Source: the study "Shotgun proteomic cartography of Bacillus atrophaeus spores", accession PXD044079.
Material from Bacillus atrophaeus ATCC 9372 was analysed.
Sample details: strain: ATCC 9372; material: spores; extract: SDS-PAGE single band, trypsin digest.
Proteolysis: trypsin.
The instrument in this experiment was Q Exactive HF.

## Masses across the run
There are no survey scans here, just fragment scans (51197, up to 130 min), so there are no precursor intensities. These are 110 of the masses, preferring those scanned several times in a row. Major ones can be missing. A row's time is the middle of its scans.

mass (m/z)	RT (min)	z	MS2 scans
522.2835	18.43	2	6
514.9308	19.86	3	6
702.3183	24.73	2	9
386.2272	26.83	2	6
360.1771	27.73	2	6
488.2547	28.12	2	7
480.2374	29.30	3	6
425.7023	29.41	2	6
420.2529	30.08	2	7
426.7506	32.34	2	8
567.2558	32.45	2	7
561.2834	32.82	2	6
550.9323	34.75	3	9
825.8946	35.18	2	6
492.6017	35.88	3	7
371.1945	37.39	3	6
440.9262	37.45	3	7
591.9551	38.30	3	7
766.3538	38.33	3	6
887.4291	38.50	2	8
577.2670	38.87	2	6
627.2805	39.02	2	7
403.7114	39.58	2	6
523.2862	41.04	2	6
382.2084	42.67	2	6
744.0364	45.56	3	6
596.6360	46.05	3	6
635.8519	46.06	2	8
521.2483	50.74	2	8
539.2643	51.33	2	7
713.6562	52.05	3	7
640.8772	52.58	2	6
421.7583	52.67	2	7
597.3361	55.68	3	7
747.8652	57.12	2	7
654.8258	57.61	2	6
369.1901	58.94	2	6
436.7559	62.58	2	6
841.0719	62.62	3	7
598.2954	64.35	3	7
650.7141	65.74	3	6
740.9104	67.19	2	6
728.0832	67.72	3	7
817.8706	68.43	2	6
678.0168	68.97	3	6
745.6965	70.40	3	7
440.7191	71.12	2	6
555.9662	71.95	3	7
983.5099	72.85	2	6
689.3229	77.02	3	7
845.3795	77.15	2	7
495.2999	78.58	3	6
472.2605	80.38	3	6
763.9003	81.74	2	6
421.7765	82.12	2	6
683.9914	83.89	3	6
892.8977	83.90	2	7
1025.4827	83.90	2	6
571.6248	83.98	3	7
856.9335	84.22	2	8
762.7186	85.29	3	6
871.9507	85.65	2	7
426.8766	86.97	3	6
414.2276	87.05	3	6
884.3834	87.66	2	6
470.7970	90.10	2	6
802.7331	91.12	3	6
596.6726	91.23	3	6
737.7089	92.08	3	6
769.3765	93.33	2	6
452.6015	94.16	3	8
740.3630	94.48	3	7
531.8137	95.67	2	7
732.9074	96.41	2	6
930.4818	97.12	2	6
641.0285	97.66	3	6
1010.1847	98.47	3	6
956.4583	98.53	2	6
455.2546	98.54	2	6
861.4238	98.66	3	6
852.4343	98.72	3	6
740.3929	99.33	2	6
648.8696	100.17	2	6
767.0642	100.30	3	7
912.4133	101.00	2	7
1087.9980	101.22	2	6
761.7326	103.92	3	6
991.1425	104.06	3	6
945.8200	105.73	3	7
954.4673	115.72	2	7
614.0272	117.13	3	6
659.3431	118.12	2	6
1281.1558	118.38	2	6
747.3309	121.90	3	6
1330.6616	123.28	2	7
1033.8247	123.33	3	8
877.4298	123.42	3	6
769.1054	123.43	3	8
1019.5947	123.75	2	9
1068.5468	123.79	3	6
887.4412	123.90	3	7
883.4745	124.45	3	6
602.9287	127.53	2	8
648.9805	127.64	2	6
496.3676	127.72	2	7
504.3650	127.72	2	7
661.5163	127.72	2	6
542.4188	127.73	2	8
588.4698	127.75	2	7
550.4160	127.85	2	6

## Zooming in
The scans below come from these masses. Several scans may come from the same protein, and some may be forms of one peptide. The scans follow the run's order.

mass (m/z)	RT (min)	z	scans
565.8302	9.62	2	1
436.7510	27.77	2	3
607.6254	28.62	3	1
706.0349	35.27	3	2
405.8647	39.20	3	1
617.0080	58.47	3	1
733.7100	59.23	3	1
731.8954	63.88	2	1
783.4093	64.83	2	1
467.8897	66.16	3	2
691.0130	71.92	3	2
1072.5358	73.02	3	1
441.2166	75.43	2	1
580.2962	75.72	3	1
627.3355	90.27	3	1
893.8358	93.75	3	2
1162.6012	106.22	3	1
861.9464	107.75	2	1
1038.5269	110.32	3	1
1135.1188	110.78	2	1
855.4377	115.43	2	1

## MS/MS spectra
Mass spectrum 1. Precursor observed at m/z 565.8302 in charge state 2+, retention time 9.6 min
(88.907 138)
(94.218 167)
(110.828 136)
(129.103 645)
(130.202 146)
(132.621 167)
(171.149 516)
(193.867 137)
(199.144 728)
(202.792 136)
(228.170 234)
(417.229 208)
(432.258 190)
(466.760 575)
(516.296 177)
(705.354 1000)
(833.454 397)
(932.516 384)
Matched peaks: y3 (432.26), y6 (705.35), y7 (833.45), y7^2 (417.23), y8 (932.52), y8^2 (466.76), y9^2 (516.30), b2 (199.14), a2 (171.15), int. VK (228.17)
Best candidate: VVVKGTDKER - 99%
From: Large ribosomal subunit protein uL6 (rplF, A0ABM5M3Q7)

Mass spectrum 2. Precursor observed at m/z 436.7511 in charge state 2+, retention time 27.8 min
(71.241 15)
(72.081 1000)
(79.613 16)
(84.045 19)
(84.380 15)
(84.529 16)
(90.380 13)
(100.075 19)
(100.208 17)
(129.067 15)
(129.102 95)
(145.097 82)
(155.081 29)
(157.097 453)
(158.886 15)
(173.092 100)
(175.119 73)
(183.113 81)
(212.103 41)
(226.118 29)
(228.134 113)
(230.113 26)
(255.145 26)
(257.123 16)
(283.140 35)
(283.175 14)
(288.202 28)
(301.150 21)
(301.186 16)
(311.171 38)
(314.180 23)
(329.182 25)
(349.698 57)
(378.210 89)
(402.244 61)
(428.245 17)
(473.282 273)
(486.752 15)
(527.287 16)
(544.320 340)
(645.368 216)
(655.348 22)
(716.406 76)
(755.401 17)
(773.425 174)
Matched peaks: y1 (175.12), y2 (288.20), y3 (402.24), y4 (473.28), y5 (544.32), y6 (645.37), y7 (716.41), y8 (773.43), b2 (157.10), b3 (228.13), b4 (329.18), y5-NH3 (527.29), y6-H2O^2 (314.18), y7-H2O^2 (349.70), y8-H2O^2 (378.21), b4-H2O (311.17), a2 (129.10), a4 (301.19), int. GA (129.07), int. AT-CO (145.10), int. AT-H2O (155.08), int. AT (173.09), int. GAT-H2O (212.10), int. GAT (230.11), int. AAN (257.12), int. GATA (301.15), Imm-V (72.08)
Best candidate: VGATAANIR - 99%
From: Large ribosomal subunit protein uL6 (rplF, A0ABM5M3Q7)

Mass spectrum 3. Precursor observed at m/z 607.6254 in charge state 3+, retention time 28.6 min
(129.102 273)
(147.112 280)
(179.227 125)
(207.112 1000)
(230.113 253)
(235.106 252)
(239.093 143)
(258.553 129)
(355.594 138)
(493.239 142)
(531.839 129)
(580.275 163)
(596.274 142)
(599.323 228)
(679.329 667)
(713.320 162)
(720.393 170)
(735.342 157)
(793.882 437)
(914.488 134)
Matched peaks: y1 (147.11), y4 (493.24), y8 (914.49), y12^2 (679.33), y14^2 (793.88), b2 (235.11), y1-H2O (129.10), a2 (207.11), int. TQ (230.11)
Best candidate: SFTQAQEDGHKVC[Carbamidomethyl]SVK - 90%
From: Ketol-acid reductoisomerase (NADP(+)) (ilvC, A0ABM5LZR6)

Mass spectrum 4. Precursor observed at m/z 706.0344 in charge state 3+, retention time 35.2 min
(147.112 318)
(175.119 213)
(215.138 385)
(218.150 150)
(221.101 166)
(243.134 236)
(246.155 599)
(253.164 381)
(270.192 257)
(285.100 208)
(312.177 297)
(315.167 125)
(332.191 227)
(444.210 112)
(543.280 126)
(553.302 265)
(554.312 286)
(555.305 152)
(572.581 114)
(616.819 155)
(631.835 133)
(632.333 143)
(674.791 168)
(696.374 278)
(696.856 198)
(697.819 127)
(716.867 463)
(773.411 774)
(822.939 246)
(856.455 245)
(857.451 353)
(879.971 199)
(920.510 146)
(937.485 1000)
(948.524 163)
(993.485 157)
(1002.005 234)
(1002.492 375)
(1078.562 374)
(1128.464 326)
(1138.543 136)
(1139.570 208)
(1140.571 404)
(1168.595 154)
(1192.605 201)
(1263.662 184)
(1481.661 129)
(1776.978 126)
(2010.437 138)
Matched peaks: y1 (175.12), y2 (312.18), y10^2 (616.82), y12^2 (716.87), y13^2 (773.41), y14^2 (822.94), y15^2 (879.97), y16^2 (937.49), y17^2 (1002.01), b2 (243.13), y17-NH3^2 (993.49), b13-H2O^2 (696.86), a2 (215.14)
Best candidate: IEDNVLTVARPSDHKEHR - 99%
From: Large ribosomal subunit protein uL6 (rplF, A0ABM5M3Q7)

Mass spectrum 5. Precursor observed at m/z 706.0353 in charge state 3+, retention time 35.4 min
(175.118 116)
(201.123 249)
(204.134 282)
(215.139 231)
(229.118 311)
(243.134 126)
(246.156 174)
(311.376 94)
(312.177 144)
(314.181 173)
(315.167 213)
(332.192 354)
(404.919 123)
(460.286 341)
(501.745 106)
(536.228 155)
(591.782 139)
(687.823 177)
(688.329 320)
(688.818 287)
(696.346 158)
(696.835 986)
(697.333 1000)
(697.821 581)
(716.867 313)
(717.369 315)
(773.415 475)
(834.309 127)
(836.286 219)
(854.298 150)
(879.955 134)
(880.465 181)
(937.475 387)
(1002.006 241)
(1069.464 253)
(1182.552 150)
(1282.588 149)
Same precursor as scan 4 and at about the same time. The peaks in common include that scan's b2, y1, y2, y12^2, y13^2, y15^2, y16^2 and y17^2.
Matched peaks: y1 (175.12), y2 (312.18), y12^2 (716.87), y13^2 (773.42), y15^2 (879.96), y16^2 (937.48), y17^2 (1002.01), b2 (243.13), a2 (215.14), y12^2 iso1 (717.37)
Best candidate: IEDNVLTVARPSDHKEHR - 90%
From: Large ribosomal subunit protein uL6 (rplF, A0ABM5M3Q7)

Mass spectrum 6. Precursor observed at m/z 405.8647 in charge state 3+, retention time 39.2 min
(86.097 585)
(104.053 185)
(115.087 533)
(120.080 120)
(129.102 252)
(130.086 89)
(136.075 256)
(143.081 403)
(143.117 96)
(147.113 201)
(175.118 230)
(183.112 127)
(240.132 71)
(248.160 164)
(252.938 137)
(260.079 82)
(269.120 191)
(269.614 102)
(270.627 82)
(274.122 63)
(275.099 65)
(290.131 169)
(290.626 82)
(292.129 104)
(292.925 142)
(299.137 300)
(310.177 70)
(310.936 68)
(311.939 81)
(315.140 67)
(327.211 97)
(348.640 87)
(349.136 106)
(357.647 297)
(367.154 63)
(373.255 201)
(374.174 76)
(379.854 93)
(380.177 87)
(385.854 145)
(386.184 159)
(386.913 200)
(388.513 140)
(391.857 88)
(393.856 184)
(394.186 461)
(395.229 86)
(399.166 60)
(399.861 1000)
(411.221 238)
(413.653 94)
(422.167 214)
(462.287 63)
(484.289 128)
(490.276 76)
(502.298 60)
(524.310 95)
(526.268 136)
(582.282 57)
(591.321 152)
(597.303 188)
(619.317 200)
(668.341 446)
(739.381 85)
Matched peaks: y1 (175.12), y3 (373.26), y4^2 (270.63), y5^2 (299.14), b3 (327.21), b4 (490.28), b5 (619.32), b7^2 (422.17), y5-H2O^2 (290.13), y5-NH3^2 (290.63), b7-NH3^2 (413.65), a2 (143.12), a5 (591.32), p-H2O^3 (399.86), Imm-L/I (86.10), Imm-Y (136.08)
Best candidate: GIRYEGEVVR + a calcium ion in place of two protons (+37.947 Da) (site open) - 90%
From: Large ribosomal subunit protein uL6 (rplF, A0ABM5M3Q7)

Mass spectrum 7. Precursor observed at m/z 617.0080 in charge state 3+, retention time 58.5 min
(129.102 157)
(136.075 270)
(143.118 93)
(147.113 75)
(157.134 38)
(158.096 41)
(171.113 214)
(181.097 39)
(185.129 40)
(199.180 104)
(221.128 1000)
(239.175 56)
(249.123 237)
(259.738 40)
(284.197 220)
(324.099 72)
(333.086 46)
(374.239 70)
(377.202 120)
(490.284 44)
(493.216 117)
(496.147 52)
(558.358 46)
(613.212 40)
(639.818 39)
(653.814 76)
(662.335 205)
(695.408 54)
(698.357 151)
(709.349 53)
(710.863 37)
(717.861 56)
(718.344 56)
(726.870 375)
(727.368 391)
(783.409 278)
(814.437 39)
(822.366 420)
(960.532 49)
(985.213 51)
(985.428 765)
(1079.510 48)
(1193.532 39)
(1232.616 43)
Matched peaks: y1 (147.11), y3 (374.24), y5 (558.36), y6 (695.41), y9 (960.53), y13^2 (698.36), y14^2 (726.87), y15^2 (783.41), b2 (171.11), b3 (284.20), y1-H2O (129.10), y14-H2O^2 (717.86), a2 (143.12), Imm-Y (136.08), y14^2 iso1 (727.37)
Best candidate: VAIIGYGSQGHAHALNLK - 99%
From: Ketol-acid reductoisomerase (NADP(+)) (ilvC, A0ABM5LZR6)
Probable second peptide in the scan: TFYC[Carbamidomethyl]GDITEK, charge 2, m/z 617.28; its peaks: b2 (249.12), y3 (377.20), y4 (490.28), y6 (662.34), y7 (822.37), y8 (985.43)

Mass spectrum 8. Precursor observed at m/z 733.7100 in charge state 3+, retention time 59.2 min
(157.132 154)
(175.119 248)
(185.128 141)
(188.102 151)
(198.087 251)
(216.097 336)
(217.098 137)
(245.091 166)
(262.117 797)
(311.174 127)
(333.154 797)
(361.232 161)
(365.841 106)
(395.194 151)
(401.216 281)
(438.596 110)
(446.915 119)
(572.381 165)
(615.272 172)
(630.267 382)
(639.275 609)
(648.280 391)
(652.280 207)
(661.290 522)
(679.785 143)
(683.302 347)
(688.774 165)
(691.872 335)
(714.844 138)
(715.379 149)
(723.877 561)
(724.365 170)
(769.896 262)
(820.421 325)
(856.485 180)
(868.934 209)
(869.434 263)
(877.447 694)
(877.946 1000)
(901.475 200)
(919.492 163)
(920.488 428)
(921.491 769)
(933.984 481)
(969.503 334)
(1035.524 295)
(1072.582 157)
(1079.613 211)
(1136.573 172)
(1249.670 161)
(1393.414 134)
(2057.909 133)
Matched peaks: y5 (572.38), y13^2 (769.90), y14^2 (820.42), y15^2 (877.45), y16^2 (933.98), y17^2 (969.50), b2 (262.12), b3 (333.15), y15-NH3^2 (868.93), b2-NH3 (245.09), y15-NH3^2 iso1 (869.43), y15^2 iso1 (877.95)
Best candidate: FNAINTSENEHQIEIVGRK - 90%
From: Ketol-acid reductoisomerase (NADP(+)) (ilvC, A0ABM5LZR6)

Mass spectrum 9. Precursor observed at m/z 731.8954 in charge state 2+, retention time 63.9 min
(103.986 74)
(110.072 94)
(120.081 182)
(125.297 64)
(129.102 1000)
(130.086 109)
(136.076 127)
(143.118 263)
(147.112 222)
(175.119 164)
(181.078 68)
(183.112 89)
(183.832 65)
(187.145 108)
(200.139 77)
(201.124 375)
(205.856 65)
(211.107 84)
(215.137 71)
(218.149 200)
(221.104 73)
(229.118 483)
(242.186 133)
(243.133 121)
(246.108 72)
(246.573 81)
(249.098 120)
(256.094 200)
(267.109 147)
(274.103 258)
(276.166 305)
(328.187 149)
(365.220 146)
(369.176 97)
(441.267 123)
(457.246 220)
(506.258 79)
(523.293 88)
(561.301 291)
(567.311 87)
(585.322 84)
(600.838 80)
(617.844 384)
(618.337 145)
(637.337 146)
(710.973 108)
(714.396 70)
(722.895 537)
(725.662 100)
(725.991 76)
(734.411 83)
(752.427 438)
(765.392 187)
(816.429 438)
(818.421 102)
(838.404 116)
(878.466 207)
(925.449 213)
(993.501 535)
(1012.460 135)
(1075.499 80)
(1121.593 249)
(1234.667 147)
Matched peaks: y1 (147.11), y2 (218.15), y3 (365.22), y5 (523.29), y6 (637.34), y7 (765.39), y8 (878.47), y9 (993.50), y10 (1121.59), y10^2 (561.30), y11 (1234.67), y11^2 (617.84), b2 (229.12), b5 (585.32), y1-H2O (129.10), y1-NH3 (130.09), y2-H2O (200.14), y5-NH3 (506.26), b2-H2O (211.11), b5-H2O (567.31), a2 (201.12), p-H2O^2 (722.90), int. LK (242.19), Imm-F (120.08)
Best candidate: EVLKDIQNGTFAK - 99%
From: Ketol-acid reductoisomerase (NADP(+)) (ilvC, A0ABM5LZR6)

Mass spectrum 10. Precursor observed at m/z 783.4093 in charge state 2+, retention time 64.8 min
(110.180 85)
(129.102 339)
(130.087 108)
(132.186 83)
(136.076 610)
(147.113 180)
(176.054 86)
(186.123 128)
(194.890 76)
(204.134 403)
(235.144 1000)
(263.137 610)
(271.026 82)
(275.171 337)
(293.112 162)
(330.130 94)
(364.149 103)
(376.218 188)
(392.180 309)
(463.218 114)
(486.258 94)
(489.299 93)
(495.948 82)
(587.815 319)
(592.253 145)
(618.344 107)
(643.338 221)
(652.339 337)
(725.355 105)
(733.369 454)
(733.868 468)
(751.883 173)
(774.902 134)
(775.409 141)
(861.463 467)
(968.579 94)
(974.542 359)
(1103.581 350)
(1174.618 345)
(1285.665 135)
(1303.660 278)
Matched peaks: y1 (147.11), y2 (204.13), y3 (275.17), y4 (376.22), y5 (489.30), y6 (618.34), y7 (733.37), y8 (861.46), y9 (974.54), y10 (1103.58), y11 (1174.62), y11^2 (587.82), y12 (1303.66), y12^2 (652.34), y13^2 (733.87), b2 (263.14), b3 (392.18), b4 (463.22), b5 (592.25), y1-H2O (129.10), y1-NH3 (130.09), y2-H2O (186.12), y12-H2O (1285.67), y12-H2O^2 (643.34), y13-NH3^2 (725.36), a2 (235.14), p-NH3^2 (774.90), int. YE (293.11), int. EAE (330.13), int. YEA (364.15), Imm-Y (136.08), p-NH3^2 iso1 (775.41)
Best candidate: VYEAEIKDELTAGK - 99%
From: Ketol-acid reductoisomerase (NADP(+)) (ilvC, A0ABM5LZR6)

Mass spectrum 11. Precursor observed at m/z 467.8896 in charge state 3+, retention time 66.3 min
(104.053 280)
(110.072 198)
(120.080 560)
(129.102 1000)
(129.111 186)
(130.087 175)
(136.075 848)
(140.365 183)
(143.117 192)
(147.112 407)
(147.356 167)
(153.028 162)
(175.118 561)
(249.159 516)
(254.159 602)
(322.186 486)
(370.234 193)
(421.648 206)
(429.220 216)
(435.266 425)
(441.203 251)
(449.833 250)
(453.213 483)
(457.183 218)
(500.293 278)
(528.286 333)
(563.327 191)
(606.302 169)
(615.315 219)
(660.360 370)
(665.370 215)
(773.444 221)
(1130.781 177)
Matched peaks: no assignments
Best candidate: no peptide assigned

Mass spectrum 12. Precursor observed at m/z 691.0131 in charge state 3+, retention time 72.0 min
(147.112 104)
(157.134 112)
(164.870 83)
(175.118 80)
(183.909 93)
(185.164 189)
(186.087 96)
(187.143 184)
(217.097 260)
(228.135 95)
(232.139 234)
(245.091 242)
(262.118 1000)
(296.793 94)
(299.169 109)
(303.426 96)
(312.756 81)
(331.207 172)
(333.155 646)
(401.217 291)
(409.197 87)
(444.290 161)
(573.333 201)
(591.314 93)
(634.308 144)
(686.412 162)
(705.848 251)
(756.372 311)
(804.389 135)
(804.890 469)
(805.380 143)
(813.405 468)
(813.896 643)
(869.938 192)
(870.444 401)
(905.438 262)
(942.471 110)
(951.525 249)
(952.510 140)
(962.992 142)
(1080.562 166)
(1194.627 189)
Compared with scan 8, the neutral mass is about 128.09 Da lighter. Shared peaks include that scan's b2 and b3. Moved by the same mass, divided by the ion's charge: scan 8's y5 to 444.29 (y4 here), y13^2 to 705.85 (y12^2 here), y14^2 to 756.37 (y13^2 here), y15^2 to 813.41 (y14^2 here), y16^2 to 869.94 (y15^2 here).
Matched peaks: y1 (175.12), y2 (232.14), y3 (331.21), y4 (444.29), y5 (573.33), y6 (686.41), y8 (951.53), y9 (1080.56), y10 (1194.63), y12^2 (705.85), y13^2 (756.37), y14^2 (813.41), y15^2 (869.94), y16^2 (905.44), b2 (262.12), b3 (333.16), y14-H2O^2 (804.39), y14-NH3^2 (804.89), b2-NH3 (245.09), int. NA (186.09), int. IN (228.14), int. NAI (299.17)
Best candidate: FNAINTSENEHQIEIVGR - 99%
From: Ketol-acid reductoisomerase (NADP(+)) (ilvC, A0ABM5LZR6)

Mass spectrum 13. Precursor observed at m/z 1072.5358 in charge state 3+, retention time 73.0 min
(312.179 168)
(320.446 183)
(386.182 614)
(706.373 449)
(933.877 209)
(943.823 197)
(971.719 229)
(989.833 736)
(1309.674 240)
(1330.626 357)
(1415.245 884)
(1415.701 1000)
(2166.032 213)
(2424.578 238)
Matched peaks: y2 (312.18), y5 (706.37), y22^2 (1309.67), y24^2 (1415.70), y25^3 (989.83), b3 (386.18)
Best candidate: TFHPDMEIKIEDN[Deamidated]VLTVARPSDHKEHR - 60%
From: Large ribosomal subunit protein uL6 (rplF, A0ABM5M3Q7), if the peptide is right

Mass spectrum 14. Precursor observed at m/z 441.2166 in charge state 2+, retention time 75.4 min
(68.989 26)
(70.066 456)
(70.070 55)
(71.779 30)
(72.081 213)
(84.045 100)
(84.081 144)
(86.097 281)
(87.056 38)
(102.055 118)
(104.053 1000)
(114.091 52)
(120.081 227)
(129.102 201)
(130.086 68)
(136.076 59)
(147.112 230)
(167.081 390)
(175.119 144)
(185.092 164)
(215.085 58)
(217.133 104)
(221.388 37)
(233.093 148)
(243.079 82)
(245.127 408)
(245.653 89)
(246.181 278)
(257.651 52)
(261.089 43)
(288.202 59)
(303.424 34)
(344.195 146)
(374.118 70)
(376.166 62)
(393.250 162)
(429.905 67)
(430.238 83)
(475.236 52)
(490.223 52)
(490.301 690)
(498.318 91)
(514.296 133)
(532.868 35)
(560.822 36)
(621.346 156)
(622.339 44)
Matched peaks: y1 (147.11), y2 (246.18), y3 (393.25), y4 (490.30), y4^2 (245.65), y5 (621.35), b2 (261.09), y1-H2O (129.10), y1-NH3 (130.09), b2-H2O (243.08), b3-H2O (374.12), a1 (102.06), a2 (233.09), int. PF-CO (217.13), int. PF (245.13), int. PFV (344.20), int. MPF (376.17), int. MPFV (475.24), Imm-P (70.07), Imm-V (72.08), Imm-E-H2O (84.05), Imm-K-NH3 (84.08), Imm-M (104.05), Imm-F (120.08)
Best candidate: EMMPFVK - 99%
From: Ketol-acid reductoisomerase (NADP(+)) (ilvC, A0ABM5LZR6)

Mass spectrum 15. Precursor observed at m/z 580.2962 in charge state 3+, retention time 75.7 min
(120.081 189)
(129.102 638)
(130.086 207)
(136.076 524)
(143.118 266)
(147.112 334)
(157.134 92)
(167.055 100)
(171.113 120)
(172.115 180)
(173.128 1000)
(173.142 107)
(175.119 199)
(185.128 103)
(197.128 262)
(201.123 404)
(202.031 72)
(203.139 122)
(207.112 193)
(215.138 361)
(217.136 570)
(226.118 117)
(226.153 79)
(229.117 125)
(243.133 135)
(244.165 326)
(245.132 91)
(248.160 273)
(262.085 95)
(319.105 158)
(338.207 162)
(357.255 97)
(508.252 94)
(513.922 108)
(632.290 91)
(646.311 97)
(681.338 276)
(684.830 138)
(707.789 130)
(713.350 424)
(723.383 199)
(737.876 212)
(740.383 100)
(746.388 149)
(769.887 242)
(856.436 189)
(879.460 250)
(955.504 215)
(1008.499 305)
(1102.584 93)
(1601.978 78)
Matched peaks: y1 (175.12), y3^2 (226.12), y4 (508.25), y6 (723.38), y8 (879.46), y9 (1008.50), y12^2 (684.83), y13^2 (713.35), y14^2 (769.89), b2 (201.12), y13-CH4SO^2 (681.34), a2 (173.13), int. GNM[Oxidation] (319.11), Imm-F (120.08)
Best candidate: SLLGNM[Oxidation]VEGVSKGFER - 99%
From: Large ribosomal subunit protein uL6 (rplF, A0ABM5M3Q7)

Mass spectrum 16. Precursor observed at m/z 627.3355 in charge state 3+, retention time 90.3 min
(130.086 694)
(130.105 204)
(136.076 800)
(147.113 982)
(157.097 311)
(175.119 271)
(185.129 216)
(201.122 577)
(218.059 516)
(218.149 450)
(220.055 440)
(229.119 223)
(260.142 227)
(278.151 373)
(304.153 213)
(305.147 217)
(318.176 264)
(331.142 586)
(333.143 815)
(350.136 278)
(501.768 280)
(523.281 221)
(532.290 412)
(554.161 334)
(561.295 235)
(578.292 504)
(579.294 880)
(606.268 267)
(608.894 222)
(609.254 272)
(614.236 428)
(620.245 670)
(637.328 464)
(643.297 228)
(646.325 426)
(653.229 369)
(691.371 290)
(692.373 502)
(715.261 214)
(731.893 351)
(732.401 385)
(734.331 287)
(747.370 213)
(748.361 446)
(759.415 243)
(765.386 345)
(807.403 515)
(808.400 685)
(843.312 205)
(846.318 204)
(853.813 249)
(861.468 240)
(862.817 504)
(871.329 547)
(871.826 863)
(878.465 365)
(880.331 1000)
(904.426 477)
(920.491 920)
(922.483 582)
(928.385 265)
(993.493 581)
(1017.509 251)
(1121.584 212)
Relative to scan 9, the neutral mass is about 417.21 Da heavier. Recurring here: that scan's y2, y5, y6, y7, y8, y9, y10 and y10^2. Moved by the same mass: scan 9's b2 to 646.33 (b6 here).
Matched peaks: y1 (147.11), y2 (218.15), y5 (523.28), y6 (637.33), y7 (765.39), y8 (878.47), y9 (993.49), y10 (1121.58), y10^2 (561.30), y13^2 (731.89), y15^2 (861.47), b6 (646.33), b7 (759.42), b9^2 (501.77), y1-NH3 (130.09), y2-NH3 (201.12), y7-H2O (747.37), y7-NH3 (748.36), y13^2 iso1 (732.40)
Best candidate: ASMKEVLKDIQNGTFAK - 99%
From: Ketol-acid reductoisomerase (NADP(+)) (ilvC, A0ABM5LZR6)

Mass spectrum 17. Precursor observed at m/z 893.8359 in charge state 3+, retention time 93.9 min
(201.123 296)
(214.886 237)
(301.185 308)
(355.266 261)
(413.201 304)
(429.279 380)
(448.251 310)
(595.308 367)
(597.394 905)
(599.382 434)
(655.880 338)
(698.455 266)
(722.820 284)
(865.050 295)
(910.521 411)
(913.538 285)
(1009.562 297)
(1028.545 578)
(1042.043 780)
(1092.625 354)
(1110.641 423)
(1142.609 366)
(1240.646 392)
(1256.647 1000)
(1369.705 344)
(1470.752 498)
Matched peaks: y3 (301.19), y4 (429.28), y6 (599.38), y7 (698.46), y9 (913.54), y11 (1142.61), y12 (1256.65), y20^2 (1042.04), b3 (355.27), b5 (597.39), b8 (910.52), b10 (1110.64), b12^2 (655.88), b10-H2O (1092.63), int. VT (201.12), int. PSEV (413.20)
Best candidate: KLLEIPSEVTVTLNNDNTVAVKGPK - 99%
From: Large ribosomal subunit protein uL6 (rplF, A0ABM5M3Q7)

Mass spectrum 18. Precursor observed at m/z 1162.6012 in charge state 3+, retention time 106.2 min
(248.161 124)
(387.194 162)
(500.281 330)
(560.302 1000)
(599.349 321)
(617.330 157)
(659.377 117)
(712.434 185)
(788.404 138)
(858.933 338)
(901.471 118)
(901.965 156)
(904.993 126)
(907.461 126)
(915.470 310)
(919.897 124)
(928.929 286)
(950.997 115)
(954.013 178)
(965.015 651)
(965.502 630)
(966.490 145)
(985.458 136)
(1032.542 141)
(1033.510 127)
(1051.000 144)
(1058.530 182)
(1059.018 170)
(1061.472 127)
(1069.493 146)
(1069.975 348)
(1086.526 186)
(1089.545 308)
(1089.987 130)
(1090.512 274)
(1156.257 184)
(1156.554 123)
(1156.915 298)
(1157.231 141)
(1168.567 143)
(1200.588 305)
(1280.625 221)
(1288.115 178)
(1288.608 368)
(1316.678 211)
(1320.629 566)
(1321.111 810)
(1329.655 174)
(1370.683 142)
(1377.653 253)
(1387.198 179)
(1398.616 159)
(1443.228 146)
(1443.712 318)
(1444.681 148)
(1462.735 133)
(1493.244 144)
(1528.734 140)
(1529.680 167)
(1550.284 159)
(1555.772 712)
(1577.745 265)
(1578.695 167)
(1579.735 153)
Matched peaks: y2 (248.16), y5 (560.30), y6 (659.38), y7 (788.40), y14 (1579.74), y19^2 (1059.02), y28^2 (1550.28), b4 (387.19), b5 (500.28), b6 (599.35), b7 (712.43), b18^2 (954.01), b29^2 (1555.77), p-NH3^3 (1156.92)
Best candidate: SGNKLVLNVGYSHPVEIVPEEGIEIEVPSQTK with an aluminium ion in place of three protons (+23.958 Da) (unlocalised) - 40%
From: Large ribosomal subunit protein uL6 (rplF, A0ABM5M3Q7), if the peptide is right

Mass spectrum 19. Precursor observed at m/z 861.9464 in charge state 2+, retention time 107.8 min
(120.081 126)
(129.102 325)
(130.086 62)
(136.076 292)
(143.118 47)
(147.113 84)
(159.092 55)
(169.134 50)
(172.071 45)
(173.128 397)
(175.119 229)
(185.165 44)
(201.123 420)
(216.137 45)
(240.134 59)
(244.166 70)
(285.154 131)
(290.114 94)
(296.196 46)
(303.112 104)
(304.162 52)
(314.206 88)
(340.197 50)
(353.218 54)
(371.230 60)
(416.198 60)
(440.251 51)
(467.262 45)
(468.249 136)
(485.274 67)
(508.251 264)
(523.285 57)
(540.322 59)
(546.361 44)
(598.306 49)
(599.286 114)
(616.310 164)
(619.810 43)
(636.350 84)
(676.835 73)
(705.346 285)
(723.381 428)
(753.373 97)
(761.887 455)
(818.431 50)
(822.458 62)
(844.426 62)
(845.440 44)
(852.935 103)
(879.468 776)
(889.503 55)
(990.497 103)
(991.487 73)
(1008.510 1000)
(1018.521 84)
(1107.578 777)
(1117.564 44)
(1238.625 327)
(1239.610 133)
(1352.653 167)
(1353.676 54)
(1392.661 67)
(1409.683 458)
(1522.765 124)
Relative to scan 15, the neutral mass is about 15.99 Da lighter. Shared peaks include that scan's b2, y1, y4, y6, y8 and y9. Moved by the same mass, divided by the ion's charge: that scan's y12^2 to 676.84, y13^2 to 705.35, y14^2 to 761.89.
Matched peaks: y1 (175.12), y2 (304.16), y4 (508.25), y5 (636.35), y6 (723.38), y7 (822.46), y8 (879.47), y9 (1008.51), y10 (1107.58), y11 (1238.63), y11^2 (619.81), y12 (1352.65), y12^2 (676.84), y13 (1409.68), y13^2 (705.35), y14 (1522.77), y14^2 (761.89), y15^2 (818.43), b2 (201.12), b3 (314.21), b4 (371.23), b5 (485.27), b6 (616.31), b8 (844.43), y9-H2O (990.50), y9-NH3 (991.49), y13-NH3 (1392.66), y14-NH3^2 (753.37), b3-H2O (296.20), b4-H2O (353.22), b5-H2O (467.26), b5-NH3 (468.25), b6-H2O (598.31), b6-NH3 (599.29), a2 (173.13), p-H2O^2 (852.94), int. GN (172.07), int. LGN (285.15), int. GNM (303.11), int. LGNM (416.20), Imm-F (120.08)
Best candidate: SLLGNMVEGVSKGFER - 99%
From: Large ribosomal subunit protein uL6 (rplF, A0ABM5M3Q7)

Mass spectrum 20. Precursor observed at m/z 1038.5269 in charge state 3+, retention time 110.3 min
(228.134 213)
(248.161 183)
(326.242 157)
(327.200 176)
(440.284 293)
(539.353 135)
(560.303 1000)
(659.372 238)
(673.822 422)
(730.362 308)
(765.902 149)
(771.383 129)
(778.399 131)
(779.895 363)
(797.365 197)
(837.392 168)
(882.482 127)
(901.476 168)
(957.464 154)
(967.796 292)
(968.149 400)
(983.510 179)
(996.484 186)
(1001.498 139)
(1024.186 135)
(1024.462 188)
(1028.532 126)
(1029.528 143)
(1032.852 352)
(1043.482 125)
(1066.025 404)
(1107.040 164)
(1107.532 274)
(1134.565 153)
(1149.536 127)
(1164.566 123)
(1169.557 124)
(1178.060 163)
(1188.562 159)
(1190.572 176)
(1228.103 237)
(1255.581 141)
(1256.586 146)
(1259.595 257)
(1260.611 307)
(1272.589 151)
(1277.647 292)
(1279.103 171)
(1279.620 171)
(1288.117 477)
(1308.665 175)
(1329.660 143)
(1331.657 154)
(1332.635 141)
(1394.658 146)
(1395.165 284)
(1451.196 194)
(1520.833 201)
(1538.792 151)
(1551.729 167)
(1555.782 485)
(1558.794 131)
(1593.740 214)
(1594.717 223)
Matched peaks: y2 (248.16), y5 (560.30), y6 (659.37), y14 (1555.78), y14^2 (778.40), y19^2 (1066.03), y20^2 (1134.57), y21^2 (1178.06), y22^2 (1259.60), y23^2 (1288.12), y25^2 (1394.66), y26^2 (1451.20), b3 (326.24), b4 (440.28), b5 (539.35), b12^2 (673.82), b13^2 (730.36), b14 (1558.79), b14^2 (779.90), b17^2 (957.46), b20^2 (1107.04), b22^2 (1228.10), b23^2 (1277.65), y7-NH3 (771.38), y21-NH3^2 (1169.56), y23-H2O^2 (1279.10), y23-NH3^2 (1279.62), p-NH3^3 (1032.85), int. LN (228.13), int. VLN (327.20), b20^2 iso1 (1107.53), y25^2 iso1 (1395.17)
Best candidate: LVLNVGYSHPVEIVPEEGIEIEVPSQTK with a calcium ion in place of two protons (+37.947 Da); the site is not settled - 90%
From: Large ribosomal subunit protein uL6 (rplF, A0ABM5M3Q7)

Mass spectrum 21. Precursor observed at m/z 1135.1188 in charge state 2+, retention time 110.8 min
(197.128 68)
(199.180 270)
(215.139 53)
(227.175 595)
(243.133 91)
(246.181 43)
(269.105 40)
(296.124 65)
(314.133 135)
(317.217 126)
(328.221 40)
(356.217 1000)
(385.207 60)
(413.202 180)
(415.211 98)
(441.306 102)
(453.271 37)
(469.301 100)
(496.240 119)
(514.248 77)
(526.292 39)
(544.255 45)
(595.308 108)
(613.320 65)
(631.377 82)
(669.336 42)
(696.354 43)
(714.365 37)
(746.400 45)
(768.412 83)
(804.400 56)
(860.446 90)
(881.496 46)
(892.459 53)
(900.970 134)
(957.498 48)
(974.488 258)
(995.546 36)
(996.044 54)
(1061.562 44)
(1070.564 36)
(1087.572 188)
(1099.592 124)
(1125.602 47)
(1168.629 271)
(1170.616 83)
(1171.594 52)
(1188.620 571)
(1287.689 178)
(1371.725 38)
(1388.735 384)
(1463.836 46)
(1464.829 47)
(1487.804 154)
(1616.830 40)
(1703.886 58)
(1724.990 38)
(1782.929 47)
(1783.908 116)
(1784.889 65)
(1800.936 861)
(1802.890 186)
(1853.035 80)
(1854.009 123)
Matched peaks: y2 (246.18), y3 (317.22), y6 (631.38), y7 (746.40), y8 (860.45), y9 (974.49), y10 (1087.57), y11 (1188.62), y12 (1287.69), y13 (1388.74), y14 (1487.80), y16 (1703.89), y17 (1800.94), y17^2 (900.97), b2 (227.18), b3 (356.22), b4 (469.30), b8 (881.50), y11-H2O (1170.62), y11-NH3 (1171.59), y17-H2O (1782.93), y17-NH3 (1783.91), y17-NH3^2 (892.46), a2 (199.18), a3 (328.22), a4 (441.31), int. TL-H2O (197.13), int. TL (215.14), int. LE (243.13), int. PSE-H2O (296.12), int. PSE (314.13), int. PSEV (413.20), int. LEIP (453.27), int. PSEVT (514.25), int. PSEVTV (613.32)
Best candidate: LLEIPSEVTVTLNNDNTVAVK - 99%
From: Large ribosomal subunit protein uL6 (rplF, A0ABM5M3Q7)
Probable second peptide in the scan: GLLISAIRDNDPVVFLEHMK, charge 2, m/z 1134.11; its peaks: y3 (415.21), y4 (544.26), y6 (804.40), y9 (1099.59), b11 (1168.63)

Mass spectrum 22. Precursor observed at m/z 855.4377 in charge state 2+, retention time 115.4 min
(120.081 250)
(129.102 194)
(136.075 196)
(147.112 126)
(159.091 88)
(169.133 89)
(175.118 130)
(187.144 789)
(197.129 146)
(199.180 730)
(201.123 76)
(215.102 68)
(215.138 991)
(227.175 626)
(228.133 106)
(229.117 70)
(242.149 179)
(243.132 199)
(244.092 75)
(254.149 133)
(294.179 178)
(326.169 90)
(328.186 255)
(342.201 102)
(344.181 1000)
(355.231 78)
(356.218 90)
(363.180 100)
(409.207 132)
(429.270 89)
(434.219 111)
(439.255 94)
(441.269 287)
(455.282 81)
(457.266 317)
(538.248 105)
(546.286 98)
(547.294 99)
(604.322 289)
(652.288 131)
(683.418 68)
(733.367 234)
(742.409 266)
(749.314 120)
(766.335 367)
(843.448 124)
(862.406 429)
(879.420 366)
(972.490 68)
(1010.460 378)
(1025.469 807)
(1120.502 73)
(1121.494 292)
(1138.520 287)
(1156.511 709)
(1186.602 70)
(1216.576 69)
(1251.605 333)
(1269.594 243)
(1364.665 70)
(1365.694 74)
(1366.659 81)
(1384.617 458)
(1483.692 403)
Matched peaks: y1 (175.12), y3 (363.18), y4 (434.22), y6 (604.32), y7 (733.37), y8 (862.41), y9 (1025.47), y10 (1156.51), y11 (1269.59), y12 (1384.62), y13 (1483.69), b2 (227.18), b4 (441.27), a2 (199.18), int. DL-CO (201.12), int. VD (215.10), int. DL (229.12), int. GLA (242.15), int. IVD (328.19), Imm-Y (136.08)
Best candidate: LIVDLMYEEGLAGMR - 99%
From: Ketol-acid reductoisomerase (NADP(+)) (ilvC, A0ABM5LZR6)

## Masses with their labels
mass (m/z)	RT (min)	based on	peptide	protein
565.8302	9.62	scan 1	VVVKGTDKER	rplF
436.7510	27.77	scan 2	VGATAANIR	rplF
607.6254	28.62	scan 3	SFTQAQEDGHKVC[Carbamidomethyl]SVK	ilvC
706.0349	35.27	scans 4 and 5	IEDNVLTVARPSDHKEHR	rplF
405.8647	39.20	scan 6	GIRYEGEVVR and a calcium ion in place of two protons (+37.947 Da), position not fixed by the fragments	rplF
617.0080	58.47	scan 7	VAIIGYGSQGHAHALNLK	ilvC
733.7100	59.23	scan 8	FNAINTSENEHQIEIVGRK	ilvC
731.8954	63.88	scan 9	EVLKDIQNGTFAK	ilvC
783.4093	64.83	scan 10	VYEAEIKDELTAGK	ilvC
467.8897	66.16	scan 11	unknown	-
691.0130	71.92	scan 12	FNAINTSENEHQIEIVGR	ilvC
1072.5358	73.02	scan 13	TFHPDMEIKIEDN[Deamidated]VLTVARPSDHKEHR (uncertain)	rplF, if the peptide is right
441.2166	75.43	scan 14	EMMPFVK	ilvC
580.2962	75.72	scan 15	SLLGNM[Oxidation]VEGVSKGFER	rplF
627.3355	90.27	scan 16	ASMKEVLKDIQNGTFAK	ilvC
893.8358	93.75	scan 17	KLLEIPSEVTVTLNNDNTVAVKGPK	rplF
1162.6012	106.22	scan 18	SGNKLVLNVGYSHPVEIVPEEGIEIEVPSQTK and an aluminium ion in place of three protons (+23.958 Da), position not fixed by the fragments (only a guess)	rplF, if the peptide is right
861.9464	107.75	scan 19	SLLGNMVEGVSKGFER	rplF
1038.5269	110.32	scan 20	LVLNVGYSHPVEIVPEEGIEIEVPSQTK plus a calcium ion in place of two protons (+37.947 Da), site not determined	rplF
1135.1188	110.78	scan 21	LLEIPSEVTVTLNNDNTVAVK	rplF
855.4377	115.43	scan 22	LIVDLMYEEGLAGMR	ilvC

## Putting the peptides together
- Scans 1, 2, 4, 5, 6, 15, 17, 19, 20 and 21: 8 peptides of Large ribosomal subunit protein uL6 (rplF, A0ABM5M3Q7). These scans cover residues 7-31, 46-63, 71-86, 104-150 and 162-171 of its 179 residues. Scans 13 and 18 may belong here too.
- Scans 3, 7, 8, 9, 10, 12, 14, 16 and 22: 9 peptides of Ketol-acid reductoisomerase (NADP(+)) (ilvC, A0ABM5LZR6). These scans cover residues 20-37, 52-67, 88-101, 233-247, 272-288, 301-319 and 322-328 of its 342 residues.